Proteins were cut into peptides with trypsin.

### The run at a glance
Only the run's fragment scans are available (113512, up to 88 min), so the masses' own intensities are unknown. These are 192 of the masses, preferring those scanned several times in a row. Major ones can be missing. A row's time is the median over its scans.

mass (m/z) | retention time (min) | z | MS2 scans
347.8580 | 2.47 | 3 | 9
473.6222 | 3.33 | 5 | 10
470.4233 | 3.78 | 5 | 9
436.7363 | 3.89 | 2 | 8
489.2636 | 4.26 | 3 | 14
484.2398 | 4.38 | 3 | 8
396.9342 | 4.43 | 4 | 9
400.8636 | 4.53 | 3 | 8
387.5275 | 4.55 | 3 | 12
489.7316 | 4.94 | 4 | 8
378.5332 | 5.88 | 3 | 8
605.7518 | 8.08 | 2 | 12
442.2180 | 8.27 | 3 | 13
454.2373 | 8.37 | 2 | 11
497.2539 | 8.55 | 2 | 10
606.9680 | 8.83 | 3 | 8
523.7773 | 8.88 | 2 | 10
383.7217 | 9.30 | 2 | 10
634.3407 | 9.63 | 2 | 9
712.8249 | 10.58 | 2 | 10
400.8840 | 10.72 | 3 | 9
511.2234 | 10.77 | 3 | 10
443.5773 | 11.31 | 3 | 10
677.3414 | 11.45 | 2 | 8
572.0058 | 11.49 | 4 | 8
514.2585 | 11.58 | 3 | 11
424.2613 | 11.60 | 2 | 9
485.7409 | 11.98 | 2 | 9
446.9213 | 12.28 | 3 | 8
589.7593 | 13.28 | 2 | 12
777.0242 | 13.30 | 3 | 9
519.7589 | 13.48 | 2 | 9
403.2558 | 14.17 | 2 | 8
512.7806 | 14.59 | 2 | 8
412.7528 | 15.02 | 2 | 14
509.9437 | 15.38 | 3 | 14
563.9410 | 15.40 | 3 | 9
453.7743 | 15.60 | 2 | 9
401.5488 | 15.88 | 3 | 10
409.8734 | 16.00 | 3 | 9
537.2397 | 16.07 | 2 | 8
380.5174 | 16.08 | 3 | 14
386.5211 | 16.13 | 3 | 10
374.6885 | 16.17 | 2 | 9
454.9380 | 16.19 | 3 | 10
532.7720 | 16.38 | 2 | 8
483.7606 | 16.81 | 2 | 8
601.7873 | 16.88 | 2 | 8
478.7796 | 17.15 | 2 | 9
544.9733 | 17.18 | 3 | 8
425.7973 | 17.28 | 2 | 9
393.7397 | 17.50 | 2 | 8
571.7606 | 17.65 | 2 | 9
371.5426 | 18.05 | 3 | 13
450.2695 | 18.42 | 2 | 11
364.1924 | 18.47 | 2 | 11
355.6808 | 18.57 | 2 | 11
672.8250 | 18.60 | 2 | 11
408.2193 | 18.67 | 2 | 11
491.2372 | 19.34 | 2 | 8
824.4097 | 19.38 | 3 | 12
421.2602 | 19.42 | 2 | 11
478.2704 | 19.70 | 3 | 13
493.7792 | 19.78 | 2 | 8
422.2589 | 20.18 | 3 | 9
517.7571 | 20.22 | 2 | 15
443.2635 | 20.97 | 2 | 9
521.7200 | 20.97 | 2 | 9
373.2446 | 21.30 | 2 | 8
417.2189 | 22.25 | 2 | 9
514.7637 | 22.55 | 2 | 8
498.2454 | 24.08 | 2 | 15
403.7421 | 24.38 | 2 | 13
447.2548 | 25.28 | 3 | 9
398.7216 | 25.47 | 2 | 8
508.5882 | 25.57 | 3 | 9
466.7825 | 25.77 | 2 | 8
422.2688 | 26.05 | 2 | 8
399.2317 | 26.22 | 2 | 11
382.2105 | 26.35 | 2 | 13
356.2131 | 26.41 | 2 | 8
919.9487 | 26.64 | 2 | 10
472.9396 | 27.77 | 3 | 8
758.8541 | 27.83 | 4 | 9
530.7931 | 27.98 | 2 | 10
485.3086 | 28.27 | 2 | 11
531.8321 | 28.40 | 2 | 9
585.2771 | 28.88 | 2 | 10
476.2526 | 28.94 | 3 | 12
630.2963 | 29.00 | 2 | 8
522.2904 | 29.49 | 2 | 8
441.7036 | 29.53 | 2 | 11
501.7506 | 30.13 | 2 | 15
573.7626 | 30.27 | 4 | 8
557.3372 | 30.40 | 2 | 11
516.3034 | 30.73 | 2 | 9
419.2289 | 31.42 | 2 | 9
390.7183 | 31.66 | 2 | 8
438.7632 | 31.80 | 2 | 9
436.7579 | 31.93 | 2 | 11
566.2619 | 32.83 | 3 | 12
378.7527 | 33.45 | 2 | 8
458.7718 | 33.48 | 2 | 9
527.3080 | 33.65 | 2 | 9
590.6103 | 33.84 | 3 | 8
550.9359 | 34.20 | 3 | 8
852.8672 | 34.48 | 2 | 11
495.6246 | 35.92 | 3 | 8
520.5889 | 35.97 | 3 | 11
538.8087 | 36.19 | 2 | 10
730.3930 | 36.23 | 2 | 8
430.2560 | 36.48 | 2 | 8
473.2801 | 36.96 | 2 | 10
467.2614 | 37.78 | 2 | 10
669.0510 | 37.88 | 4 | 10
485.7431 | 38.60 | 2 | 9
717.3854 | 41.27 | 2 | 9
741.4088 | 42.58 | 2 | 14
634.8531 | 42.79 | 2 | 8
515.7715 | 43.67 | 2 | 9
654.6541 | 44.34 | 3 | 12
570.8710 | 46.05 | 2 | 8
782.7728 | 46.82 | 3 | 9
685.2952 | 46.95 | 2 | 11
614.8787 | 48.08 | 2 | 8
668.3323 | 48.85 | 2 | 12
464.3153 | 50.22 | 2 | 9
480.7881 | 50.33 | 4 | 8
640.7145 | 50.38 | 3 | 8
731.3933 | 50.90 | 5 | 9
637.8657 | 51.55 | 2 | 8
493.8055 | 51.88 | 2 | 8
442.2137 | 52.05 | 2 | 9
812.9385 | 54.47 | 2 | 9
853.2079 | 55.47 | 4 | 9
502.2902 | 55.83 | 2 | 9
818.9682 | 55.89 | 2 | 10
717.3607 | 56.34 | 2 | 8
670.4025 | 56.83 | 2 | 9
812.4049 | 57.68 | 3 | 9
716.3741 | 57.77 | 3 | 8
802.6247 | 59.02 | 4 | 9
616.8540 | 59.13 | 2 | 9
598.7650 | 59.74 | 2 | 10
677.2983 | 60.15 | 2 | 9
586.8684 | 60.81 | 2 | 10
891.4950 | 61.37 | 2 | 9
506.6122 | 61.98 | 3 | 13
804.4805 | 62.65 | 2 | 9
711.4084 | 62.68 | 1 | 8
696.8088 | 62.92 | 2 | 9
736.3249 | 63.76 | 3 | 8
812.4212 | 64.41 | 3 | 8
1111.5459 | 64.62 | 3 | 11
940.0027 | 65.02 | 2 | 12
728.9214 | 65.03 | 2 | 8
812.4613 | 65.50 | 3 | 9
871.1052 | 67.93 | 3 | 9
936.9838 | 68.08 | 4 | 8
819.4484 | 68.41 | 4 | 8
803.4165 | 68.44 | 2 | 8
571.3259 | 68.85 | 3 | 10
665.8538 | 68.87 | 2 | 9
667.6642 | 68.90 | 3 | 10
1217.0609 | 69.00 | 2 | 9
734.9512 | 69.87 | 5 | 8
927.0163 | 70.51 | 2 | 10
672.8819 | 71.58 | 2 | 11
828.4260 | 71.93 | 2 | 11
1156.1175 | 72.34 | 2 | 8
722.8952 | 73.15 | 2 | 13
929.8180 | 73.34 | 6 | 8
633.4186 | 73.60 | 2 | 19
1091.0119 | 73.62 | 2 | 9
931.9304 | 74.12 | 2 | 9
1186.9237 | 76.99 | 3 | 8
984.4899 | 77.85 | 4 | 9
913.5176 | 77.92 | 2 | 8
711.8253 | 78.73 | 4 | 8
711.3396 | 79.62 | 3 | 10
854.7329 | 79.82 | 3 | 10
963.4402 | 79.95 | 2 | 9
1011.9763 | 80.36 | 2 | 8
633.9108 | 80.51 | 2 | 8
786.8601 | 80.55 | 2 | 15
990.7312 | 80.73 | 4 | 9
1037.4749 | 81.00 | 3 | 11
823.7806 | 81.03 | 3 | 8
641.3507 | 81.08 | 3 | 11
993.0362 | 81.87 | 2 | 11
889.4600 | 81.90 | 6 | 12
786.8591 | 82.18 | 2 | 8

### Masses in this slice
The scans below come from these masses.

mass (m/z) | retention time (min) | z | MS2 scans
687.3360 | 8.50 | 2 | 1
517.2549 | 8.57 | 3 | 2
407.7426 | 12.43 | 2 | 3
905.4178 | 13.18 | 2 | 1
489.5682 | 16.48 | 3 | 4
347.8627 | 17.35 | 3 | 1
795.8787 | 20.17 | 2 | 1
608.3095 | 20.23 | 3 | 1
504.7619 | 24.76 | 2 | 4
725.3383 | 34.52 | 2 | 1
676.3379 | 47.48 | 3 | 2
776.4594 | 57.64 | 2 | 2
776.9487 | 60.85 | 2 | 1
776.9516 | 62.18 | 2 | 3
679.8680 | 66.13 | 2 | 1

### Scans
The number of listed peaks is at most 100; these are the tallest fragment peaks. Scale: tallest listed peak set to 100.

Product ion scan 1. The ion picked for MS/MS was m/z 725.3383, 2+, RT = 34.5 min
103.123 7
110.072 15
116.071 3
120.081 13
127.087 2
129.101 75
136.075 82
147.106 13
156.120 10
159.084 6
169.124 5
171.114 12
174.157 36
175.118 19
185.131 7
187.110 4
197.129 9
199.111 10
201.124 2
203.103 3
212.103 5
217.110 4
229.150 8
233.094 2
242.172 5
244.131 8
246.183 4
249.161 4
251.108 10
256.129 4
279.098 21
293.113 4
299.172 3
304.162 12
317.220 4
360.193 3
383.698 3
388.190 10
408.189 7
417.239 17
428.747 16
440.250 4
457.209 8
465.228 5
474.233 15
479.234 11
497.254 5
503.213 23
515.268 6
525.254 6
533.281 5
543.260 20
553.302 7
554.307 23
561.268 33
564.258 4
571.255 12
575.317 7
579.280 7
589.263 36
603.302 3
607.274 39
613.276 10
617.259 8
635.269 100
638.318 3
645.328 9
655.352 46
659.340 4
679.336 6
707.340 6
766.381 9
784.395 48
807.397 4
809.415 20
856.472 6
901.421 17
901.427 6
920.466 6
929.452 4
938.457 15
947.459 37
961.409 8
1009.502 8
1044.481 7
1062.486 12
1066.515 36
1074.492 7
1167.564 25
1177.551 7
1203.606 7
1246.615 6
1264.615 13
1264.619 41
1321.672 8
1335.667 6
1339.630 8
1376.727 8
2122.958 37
Fragment assignments:
110.07,H immonium
136.08,Y immonium
175.12,y1
197.13,a2
304.16,y2
360.19,a3
383.70,y6-H2O²⁺
388.19,b3
465.23,y7-H2O²⁺
474.23,y7²⁺
503.21,b4
554.31,y4
613.28,y9²⁺
638.32,y5-NH3
655.35,y5
766.38,y6-H2O
784.40,y6
929.45,y7-H2O
947.46,y7
1044.48,y8-H2O
1062.49,y8
Call: (pyro)-QLYDYETHLER, 0.99

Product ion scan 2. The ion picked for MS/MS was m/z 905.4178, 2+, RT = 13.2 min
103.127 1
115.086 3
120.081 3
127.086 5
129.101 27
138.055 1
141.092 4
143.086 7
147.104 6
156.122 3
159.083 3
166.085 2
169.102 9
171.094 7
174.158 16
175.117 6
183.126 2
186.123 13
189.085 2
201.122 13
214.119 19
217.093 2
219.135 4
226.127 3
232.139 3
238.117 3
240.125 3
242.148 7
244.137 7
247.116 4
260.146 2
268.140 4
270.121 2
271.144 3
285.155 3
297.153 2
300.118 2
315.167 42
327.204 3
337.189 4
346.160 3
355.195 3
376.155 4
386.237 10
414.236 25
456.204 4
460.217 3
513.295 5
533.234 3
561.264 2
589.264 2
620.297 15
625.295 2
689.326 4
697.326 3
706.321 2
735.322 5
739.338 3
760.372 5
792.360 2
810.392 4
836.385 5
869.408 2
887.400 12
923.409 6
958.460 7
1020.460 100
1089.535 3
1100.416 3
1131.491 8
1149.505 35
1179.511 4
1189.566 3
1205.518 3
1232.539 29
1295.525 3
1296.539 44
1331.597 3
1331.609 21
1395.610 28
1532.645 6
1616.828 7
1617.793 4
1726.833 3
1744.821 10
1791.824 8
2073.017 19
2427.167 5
Fragment assignments:
175.12,y1
186.12,internal-NV-CO
189.09,internal-ST
201.12,b2
214.12,internal-NV
297.15,b3-H2O
315.17,b3
327.20,internal-INV
376.16,internal-VM(ox)E
414.24,b4
513.30,b5
620.30,y5
735.32,y6
739.34,y13-NH3²⁺
836.39,y7
869.41,b8-NH3
923.41,y8
1020.46,y9
1131.49,y10-H2O
1149.51,y10
1232.54,y11-CH4SO
1296.54,y11
1331.61,y12-CH4SO
1395.61,y12
Call: SINVVM(ox)EPSTDSQETR with an M+1 precursor, 0.99

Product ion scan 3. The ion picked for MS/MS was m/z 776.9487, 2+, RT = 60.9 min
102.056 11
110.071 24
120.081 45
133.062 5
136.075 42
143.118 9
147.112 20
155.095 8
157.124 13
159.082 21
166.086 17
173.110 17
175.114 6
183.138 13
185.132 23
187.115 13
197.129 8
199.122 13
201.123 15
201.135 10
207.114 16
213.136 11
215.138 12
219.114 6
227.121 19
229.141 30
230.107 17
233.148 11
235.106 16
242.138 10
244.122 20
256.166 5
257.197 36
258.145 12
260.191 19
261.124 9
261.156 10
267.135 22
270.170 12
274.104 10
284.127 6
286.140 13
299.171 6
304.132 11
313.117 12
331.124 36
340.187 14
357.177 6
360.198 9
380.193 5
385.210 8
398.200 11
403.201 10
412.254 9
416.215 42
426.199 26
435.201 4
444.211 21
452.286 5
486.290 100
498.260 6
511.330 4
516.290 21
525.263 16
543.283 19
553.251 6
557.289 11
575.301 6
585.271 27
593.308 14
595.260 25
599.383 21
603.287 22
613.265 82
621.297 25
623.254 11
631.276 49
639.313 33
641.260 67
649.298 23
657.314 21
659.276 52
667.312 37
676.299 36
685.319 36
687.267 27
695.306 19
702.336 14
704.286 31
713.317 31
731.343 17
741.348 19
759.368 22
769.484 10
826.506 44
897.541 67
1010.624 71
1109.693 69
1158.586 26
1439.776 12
Fragment assignments:
102.06,E immonium
147.11,y1
274.10,b3
286.14,internal-N(deam)GI
299.17,internal-IAGG
313.12,b4-H2O
331.12,b4
340.19,internal-LPE
357.18,internal-AN(deam)GI
385.21,internal-N(deam)GIV
416.22,a5
426.20,b5-H2O
444.21,b5
486.29,y4
525.26,b6-H2O
543.28,b6
599.38,y5
769.48,y7
826.51,y8
897.54,y9
1010.62,y10
1109.69,y11
Call: SAN(deam)GIVIAGGILPEIK, 0.95

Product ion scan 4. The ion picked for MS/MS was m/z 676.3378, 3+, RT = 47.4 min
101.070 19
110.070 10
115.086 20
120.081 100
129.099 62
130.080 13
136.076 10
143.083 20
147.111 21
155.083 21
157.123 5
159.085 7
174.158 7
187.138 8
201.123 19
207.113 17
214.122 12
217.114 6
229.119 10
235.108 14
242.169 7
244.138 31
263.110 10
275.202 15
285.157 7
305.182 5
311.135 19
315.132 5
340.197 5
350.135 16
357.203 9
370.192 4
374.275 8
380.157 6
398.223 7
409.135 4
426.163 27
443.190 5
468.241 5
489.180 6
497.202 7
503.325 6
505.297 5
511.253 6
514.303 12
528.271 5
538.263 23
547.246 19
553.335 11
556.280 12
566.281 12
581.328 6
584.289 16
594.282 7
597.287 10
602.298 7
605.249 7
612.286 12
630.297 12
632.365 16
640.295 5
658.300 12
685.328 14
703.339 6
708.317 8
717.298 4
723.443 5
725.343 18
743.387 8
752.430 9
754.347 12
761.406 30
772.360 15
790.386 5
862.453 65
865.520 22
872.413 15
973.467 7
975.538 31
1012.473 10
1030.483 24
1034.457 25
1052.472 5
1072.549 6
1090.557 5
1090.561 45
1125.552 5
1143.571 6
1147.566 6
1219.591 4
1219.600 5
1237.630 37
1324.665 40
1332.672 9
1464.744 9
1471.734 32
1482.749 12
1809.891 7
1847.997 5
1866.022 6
Fragment assignments:
101.07,a1
120.08,F immonium
147.11,y1
201.12,internal-DI-CO
207.11,internal-FS-CO
229.12,internal-DI
235.11,internal-FS
275.20,y2
311.14,b3-NH3
315.13,internal-AQD
350.14,internal-SFD
374.28,y3
426.16,b4-NH3
443.19,b4
489.18,internal-TEEE
497.20,internal-FSFD
503.33,y4
538.26,b5-H2O
556.28,b5
632.37,y5
685.33,b6-H2O
703.34,b6
743.39,y6-H2O
761.41,y6
772.36,b7-H2O
790.39,b7
862.45,y7
975.54,y8
1034.46,b9-H2O
1052.47,b9
1072.55,y9-H2O
1090.56,y9
1219.60,y10-H2O
1237.63,y10
1324.67,y11
1471.73,y12
1809.89,y15-H2O
Call: QAQDIFSFDLTEEEVKK, 0.99

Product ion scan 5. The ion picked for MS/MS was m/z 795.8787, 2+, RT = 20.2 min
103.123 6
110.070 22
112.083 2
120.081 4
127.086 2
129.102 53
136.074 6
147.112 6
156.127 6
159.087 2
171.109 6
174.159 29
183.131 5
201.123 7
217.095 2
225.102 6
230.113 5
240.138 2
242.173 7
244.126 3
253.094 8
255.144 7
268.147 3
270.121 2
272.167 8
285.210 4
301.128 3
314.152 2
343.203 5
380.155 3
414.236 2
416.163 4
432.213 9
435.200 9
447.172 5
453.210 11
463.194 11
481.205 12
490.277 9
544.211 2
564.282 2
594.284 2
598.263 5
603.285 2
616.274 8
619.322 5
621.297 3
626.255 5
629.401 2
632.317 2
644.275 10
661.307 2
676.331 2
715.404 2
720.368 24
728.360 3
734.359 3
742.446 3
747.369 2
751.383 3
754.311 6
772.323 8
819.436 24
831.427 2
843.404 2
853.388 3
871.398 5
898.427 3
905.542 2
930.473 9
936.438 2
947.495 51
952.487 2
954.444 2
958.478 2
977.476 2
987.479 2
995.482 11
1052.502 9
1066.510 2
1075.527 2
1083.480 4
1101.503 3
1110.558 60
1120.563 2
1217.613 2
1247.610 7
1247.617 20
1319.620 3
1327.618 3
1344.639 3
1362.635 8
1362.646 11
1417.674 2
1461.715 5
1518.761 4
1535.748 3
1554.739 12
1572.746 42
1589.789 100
Fragment assignments:
110.07,H immonium
120.08,F immonium
136.07,Y immonium
201.12,a2
253.09,internal-DH
255.14,y2-NH3
301.13,internal-HY
453.21,a4
463.19,b4-H2O
481.21,b4
490.28,y4
544.21,internal-DHYQ
619.32,y5
626.26,b5-H2O
720.37,y6
754.31,b6-H2O
772.32,b6
819.44,y7
843.40,a7
853.39,b7-H2O
871.40,b7
930.47,y8-NH3
947.50,y8
1083.48,b9-H2O
1110.56,y9
1247.62,y10
1344.64,y11-H2O
1362.65,y11
1461.72,y12
Call: EVDHYQVTEFAPR, 0.99

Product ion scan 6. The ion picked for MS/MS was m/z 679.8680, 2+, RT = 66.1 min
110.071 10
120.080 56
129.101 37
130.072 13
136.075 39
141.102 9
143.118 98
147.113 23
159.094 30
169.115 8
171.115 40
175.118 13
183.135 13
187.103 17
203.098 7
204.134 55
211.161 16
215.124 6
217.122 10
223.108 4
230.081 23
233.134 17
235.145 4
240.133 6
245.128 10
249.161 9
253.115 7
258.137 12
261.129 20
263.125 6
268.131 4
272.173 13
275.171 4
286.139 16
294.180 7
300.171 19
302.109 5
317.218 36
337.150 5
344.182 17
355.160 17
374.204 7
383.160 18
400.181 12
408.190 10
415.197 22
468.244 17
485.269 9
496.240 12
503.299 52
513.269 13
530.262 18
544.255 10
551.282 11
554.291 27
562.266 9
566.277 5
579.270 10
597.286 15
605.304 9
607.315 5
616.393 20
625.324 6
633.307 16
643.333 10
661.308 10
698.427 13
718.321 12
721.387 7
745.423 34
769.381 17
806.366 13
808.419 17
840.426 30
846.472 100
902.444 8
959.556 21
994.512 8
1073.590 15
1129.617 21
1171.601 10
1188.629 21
Fragment assignments:
129.10,y1-H2O
143.12,a2
147.11,y1
159.09,W immonium
171.12,b2
204.13,y2
268.13,b3-H2O
286.14,b3
300.17,internal-IW
317.22,y3
344.18,internal-LTE
383.16,b4-NH3
400.18,b4
485.27,a5
496.24,b5-NH3
503.30,y4
513.27,b5
530.26,internal-TEIW
597.29,b6-NH3
616.39,y5
745.42,y6
846.47,y7
959.56,y8
1073.59,y9
1171.60,y10-NH3
1188.63,y10
Call: GLDNLTEIWLGK, 0.99

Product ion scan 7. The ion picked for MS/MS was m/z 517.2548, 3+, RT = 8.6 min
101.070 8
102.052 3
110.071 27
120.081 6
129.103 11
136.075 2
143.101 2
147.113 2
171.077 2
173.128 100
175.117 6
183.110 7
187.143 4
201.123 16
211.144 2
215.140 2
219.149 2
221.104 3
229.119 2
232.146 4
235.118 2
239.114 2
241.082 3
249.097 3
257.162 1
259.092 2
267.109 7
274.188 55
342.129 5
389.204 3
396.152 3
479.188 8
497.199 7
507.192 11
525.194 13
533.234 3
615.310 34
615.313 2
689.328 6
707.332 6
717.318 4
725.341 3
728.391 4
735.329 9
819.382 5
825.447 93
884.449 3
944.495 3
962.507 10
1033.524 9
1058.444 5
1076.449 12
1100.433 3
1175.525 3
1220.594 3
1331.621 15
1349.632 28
Fragment assignments:
110.07,H immonium
173.13,a2
175.12,y1
183.11,b2-H2O
201.12,b2
211.14,internal-PI
229.12,internal-VE
235.12,internal-HP
239.11,internal-EH-CO
241.08,internal-EE-H2O
249.10,internal-EH-H2O
257.16,y2-NH3
259.09,internal-EE
267.11,internal-EH
274.19,y2
342.13,internal-PED
396.15,internal-EEH
525.19,internal-EEEH
615.31,y5
728.39,y6
825.45,y7
944.50,y8-H2O
962.51,y8
1220.59,y10
1331.62,y11-H2O
1349.63,y11
Call: TVEEEHPIPEDVR, 0.99

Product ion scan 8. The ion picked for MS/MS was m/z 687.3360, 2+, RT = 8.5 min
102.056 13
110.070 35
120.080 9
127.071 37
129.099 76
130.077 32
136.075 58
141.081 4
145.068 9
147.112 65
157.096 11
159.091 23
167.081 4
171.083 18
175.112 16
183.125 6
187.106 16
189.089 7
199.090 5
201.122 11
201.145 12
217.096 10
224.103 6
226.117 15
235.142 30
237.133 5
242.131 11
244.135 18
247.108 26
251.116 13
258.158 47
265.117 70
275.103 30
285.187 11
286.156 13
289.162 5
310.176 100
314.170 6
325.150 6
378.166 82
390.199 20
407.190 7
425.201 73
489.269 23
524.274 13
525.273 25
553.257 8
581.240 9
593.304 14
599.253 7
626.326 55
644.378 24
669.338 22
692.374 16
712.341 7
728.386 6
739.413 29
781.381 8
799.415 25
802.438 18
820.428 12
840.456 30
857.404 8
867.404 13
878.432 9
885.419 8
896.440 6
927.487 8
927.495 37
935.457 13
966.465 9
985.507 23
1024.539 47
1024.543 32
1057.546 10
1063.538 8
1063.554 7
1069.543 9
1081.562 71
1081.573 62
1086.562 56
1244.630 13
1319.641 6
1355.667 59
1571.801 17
Fragment assignments:
102.06,a1
110.07,H immonium
136.08,Y immonium
147.11,y1
265.12,a2
275.10,b2-H2O
390.20,y3
489.27,y4
626.33,y5
739.41,y6
840.46,y7
867.40,b8-H2O
885.42,b8
927.49,y8
966.47,b9-H2O
1024.54,y9
1063.55,y10-H2O
1081.56,y10
1244.63,y11
Call: EYGPSTLHVQDK, 0.99

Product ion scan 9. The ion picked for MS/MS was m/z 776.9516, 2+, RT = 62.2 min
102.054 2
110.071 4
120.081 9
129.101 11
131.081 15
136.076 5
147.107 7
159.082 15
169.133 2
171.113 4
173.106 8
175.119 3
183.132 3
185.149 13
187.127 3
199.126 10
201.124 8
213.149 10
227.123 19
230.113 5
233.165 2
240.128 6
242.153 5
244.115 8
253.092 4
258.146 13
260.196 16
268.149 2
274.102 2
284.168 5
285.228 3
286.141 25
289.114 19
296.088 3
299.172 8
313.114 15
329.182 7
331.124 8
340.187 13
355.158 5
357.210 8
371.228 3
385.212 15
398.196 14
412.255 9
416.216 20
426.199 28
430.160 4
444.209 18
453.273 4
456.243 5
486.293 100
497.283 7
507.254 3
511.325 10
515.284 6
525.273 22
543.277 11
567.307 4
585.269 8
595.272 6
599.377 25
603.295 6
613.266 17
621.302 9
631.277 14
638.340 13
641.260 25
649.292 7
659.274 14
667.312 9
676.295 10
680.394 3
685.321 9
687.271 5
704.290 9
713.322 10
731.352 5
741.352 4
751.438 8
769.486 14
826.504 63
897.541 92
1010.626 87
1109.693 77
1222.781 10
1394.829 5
Same precursor as scan 3. Shared peaks include scan 3's b6, y4, y5, y7, y8, y9, y10 and y11.
Fragment assignments:
102.05,E immonium
129.10,y1-H2O
131.08,a2
171.11,internal-GI
260.20,y2
274.10,b3
286.14,internal-N(deam)GI
299.17,internal-IAGG
313.11,b4-H2O
331.12,b4
340.19,internal-LPE
371.23,y3-H2O
416.22,a5
426.20,b5-H2O
444.21,b5
453.27,internal-ILPE
486.29,y4
515.28,a6
525.27,b6-H2O
543.28,b6
599.38,y5
769.49,y7
826.50,y8
897.54,y9
1010.63,y10
1109.69,y11
1222.78,y12
1394.83,y14
Call: SAN(deam)GIVIAGGILPEIK, 0.99

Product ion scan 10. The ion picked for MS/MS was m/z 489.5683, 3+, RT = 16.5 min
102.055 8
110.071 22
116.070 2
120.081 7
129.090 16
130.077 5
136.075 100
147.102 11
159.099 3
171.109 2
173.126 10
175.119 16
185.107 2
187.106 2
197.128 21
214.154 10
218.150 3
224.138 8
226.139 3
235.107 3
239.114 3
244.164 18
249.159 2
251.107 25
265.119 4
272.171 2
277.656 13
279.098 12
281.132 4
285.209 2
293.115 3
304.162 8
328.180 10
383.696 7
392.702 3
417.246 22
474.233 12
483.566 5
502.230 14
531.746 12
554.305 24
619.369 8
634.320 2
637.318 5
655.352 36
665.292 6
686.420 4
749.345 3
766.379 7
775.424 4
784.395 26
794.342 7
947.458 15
Against scan 1, this peptide measures about 17.02 Da heavier. Recurring here: that scan's y1, y2, y4, y5, y6, y7 and y7²⁺.
Fragment assignments:
102.06,E immonium
110.07,H immonium
136.08,Y immonium
175.12,y1
214.15,a2
224.14,b2-H2O
239.11,internal-TH
265.12,internal-YE-CO
277.66,y4²⁺
279.10,internal-YD
293.12,internal-YE
304.16,y2
328.18,y5²⁺
383.70,y6-H2O²⁺
392.70,y6²⁺
417.25,y3
474.23,y7²⁺
483.57,precursor-H2O³⁺
502.23,b4-H2O
531.75,y8²⁺
554.31,y4
655.35,y5
665.29,b5-H2O
766.38,y6-H2O
784.40,y6
794.34,b6-H2O
947.46,y7
Call: QLYDYETHLER, 0.99

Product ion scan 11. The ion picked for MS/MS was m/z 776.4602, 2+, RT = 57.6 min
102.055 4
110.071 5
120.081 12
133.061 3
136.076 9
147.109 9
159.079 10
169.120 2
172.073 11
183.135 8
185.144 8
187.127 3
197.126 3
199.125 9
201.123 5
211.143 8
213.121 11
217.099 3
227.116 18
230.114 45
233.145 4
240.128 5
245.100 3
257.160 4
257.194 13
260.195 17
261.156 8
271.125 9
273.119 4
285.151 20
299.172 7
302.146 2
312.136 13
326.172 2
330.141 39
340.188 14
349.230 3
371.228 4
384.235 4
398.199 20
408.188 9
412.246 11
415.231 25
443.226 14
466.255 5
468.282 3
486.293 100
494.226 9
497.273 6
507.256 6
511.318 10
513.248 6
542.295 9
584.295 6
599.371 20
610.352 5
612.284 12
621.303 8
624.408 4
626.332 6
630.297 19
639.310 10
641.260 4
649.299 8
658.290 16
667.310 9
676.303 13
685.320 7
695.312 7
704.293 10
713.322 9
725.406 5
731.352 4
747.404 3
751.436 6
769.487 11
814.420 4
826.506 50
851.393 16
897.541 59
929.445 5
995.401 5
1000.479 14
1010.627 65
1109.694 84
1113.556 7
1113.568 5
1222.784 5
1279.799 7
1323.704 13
Relative to scan 3, the neutral mass is about 0.98 Da lighter. Recurring here: scan 3's y4, y5, y7, y8, y9, y10 and y11. Moved by the same mass: scan 3's b3 to 273.12, b4 to 330.14, b5 to 443.23, b6 to 542.30.
Fragment assignments:
102.06,E immonium
159.08,b2
172.07,internal-NG
211.14,internal-LP
260.20,y2
273.12,b3
299.17,internal-IAGG
302.15,a4
330.14,b4
340.19,internal-LPE
371.23,y3-H2O
415.23,a5
443.23,b5
468.28,y4-H2O
486.29,y4
542.30,b6
599.37,y5
769.49,y7
826.51,y8
897.54,y9
1010.63,y10
1109.69,y11
1222.78,y12
1279.80,y13
Call: SANGIVIAGGILPEIK, 0.99

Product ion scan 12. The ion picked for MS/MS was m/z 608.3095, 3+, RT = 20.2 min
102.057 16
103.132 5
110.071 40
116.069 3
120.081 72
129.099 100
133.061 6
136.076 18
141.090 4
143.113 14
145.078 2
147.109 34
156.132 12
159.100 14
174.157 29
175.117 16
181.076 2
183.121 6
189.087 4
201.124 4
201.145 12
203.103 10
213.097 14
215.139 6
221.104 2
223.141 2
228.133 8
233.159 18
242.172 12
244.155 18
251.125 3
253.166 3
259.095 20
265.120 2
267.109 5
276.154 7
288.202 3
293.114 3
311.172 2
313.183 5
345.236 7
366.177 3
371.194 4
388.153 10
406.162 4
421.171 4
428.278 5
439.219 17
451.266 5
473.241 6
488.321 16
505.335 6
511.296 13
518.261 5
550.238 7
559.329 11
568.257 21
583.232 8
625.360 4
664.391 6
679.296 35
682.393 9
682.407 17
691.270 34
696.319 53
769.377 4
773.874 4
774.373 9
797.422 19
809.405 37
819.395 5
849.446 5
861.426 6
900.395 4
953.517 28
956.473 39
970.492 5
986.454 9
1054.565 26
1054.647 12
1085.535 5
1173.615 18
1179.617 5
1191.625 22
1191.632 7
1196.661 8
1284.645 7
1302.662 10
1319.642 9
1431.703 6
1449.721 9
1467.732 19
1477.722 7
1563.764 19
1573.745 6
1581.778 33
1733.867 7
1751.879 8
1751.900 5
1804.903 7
Fragment assignments:
110.07,H immonium
120.08,F immonium
175.12,y1
288.20,y2
451.27,internal-HTVL
488.32,y4
664.39,y6-H2O
682.39,y6
797.42,y7
953.52,y9
1054.57,y10
1173.62,y11-H2O
1191.63,y11
1302.66,y12-H2O
1449.72,y13-H2O
1467.73,y13
1563.76,y14-H2O
1581.78,y14
1733.87,y16-H2O
1751.88,y16
Call: AGINFEHTGVDGHTVLR, 0.99

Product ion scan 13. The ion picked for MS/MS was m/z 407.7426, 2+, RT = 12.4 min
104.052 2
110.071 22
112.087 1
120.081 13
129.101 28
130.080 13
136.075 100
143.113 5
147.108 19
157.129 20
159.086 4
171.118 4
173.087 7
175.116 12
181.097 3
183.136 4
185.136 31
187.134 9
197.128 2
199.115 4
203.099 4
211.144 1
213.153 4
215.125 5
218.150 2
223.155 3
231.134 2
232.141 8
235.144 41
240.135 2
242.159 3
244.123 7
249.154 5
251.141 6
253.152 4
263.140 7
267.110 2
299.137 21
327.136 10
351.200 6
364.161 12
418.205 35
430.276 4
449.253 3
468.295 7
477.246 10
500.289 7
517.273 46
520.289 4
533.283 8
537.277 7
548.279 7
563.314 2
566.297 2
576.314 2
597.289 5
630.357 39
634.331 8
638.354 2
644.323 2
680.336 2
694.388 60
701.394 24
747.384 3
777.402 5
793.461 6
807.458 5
Fragment assignments:
112.09,R-NH3 immonium
232.14,y2
351.20,y7²⁺
418.21,y4
517.27,y5
630.36,y6
701.39,y7
Call: LAIVGEGR, 0.99

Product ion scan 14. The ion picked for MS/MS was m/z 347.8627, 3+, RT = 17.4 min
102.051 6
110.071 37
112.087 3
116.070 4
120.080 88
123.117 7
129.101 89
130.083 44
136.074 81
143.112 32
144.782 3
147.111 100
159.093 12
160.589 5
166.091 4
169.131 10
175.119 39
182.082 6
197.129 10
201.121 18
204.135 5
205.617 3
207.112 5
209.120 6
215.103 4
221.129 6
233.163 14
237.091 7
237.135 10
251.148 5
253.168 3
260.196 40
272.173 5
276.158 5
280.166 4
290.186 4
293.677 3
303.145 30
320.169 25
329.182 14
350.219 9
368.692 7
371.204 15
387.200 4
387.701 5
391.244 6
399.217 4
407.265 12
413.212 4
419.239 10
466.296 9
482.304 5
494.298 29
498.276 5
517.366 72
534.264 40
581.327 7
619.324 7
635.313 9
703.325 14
Fragment assignments:
112.09,R-NH3 immonium
120.08,F immonium
129.10,y1-H2O
136.07,Y immonium
147.11,y1
160.59,b2²⁺
204.14,y3²⁺
215.10,internal-VD
260.20,y2
303.15,b2-NH3
320.17,b2
371.20,internal-RVD
391.24,a3
407.27,y3
419.24,b3
534.26,b4
635.31,b5
Call: YRVDTFIK, 0.99

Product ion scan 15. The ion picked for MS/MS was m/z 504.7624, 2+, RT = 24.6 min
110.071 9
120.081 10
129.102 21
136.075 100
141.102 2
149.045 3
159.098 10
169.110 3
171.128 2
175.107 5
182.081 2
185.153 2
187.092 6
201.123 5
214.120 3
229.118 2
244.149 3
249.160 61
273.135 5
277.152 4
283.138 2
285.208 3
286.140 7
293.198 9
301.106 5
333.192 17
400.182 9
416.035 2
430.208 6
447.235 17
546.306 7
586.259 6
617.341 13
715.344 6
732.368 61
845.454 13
Fragment assignments:
129.10,y1-H2O
136.08,Y immonium
201.12,internal-ID-CO
214.12,internal-VN
229.12,internal-ID
249.16,a2
277.15,b2
286.14,internal-DAV
333.19,y2
400.18,internal-DAVN
430.21,y3-NH3
447.24,y3
546.31,y4
617.34,y5
715.34,y6-NH3
732.37,y6
845.45,y7
Call: YIDAVNWK, 0.99

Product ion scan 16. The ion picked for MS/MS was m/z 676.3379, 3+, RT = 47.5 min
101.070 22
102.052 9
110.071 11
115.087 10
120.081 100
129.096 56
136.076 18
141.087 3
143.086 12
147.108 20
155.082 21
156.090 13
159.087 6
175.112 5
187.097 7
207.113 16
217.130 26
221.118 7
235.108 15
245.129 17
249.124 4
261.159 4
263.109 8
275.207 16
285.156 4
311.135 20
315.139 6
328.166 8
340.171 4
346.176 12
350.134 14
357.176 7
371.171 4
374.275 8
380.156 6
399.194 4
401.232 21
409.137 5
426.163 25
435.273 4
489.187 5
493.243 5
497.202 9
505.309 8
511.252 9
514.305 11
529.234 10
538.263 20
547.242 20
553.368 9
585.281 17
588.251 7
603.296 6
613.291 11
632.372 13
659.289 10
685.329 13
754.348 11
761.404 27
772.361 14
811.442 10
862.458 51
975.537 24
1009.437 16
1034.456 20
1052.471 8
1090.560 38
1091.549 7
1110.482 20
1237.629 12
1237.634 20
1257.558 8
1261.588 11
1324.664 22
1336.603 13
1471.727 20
The same precursor as scan 4 and at about the same time. The peaks in common include scan 4's y5, y6, y7, y8, y9, y10, y11 and y12.
Fragment assignments:
101.07,a1
120.08,F immonium
207.11,internal-FS-CO
235.11,internal-FS
261.16,internal-IF
275.21,y2
311.14,b3-NH3
328.17,b3
350.13,internal-SFD
357.18,internal-QDI
374.28,y3
426.16,b4-NH3
497.20,internal-FSFD
538.26,b5-H2O
632.37,y5
685.33,b6-H2O
761.40,y6
772.36,b7-H2O
862.46,y7
975.54,y8
1034.46,b9-H2O
1052.47,b9
1090.56,y9
1237.63,y10
1324.66,y11
1471.73,y12
Call: QAQDIFSFDLTEEEVKK, 0.99

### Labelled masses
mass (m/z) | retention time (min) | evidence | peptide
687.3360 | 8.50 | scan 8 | EYGPSTLHVQDK
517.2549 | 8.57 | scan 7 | TVEEEHPIPEDVR
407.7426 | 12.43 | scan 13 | LAIVGEGR
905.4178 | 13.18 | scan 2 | SINVVM(ox)EPSTDSQETR with an M+1 precursor
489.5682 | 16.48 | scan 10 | QLYDYETHLER
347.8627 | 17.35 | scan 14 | YRVDTFIK
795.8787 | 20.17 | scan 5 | EVDHYQVTEFAPR
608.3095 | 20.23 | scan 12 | AGINFEHTGVDGHTVLR
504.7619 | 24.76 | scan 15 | YIDAVNWK
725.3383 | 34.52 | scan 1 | (pyro)-QLYDYETHLER
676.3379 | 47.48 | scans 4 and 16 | QAQDIFSFDLTEEEVKK
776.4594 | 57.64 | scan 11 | SANGIVIAGGILPEIK
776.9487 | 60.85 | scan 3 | SAN(deam)GIVIAGGILPEIK
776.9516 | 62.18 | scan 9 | SAN(deam)GIVIAGGILPEIK
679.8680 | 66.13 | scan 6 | GLDNLTEIWLGK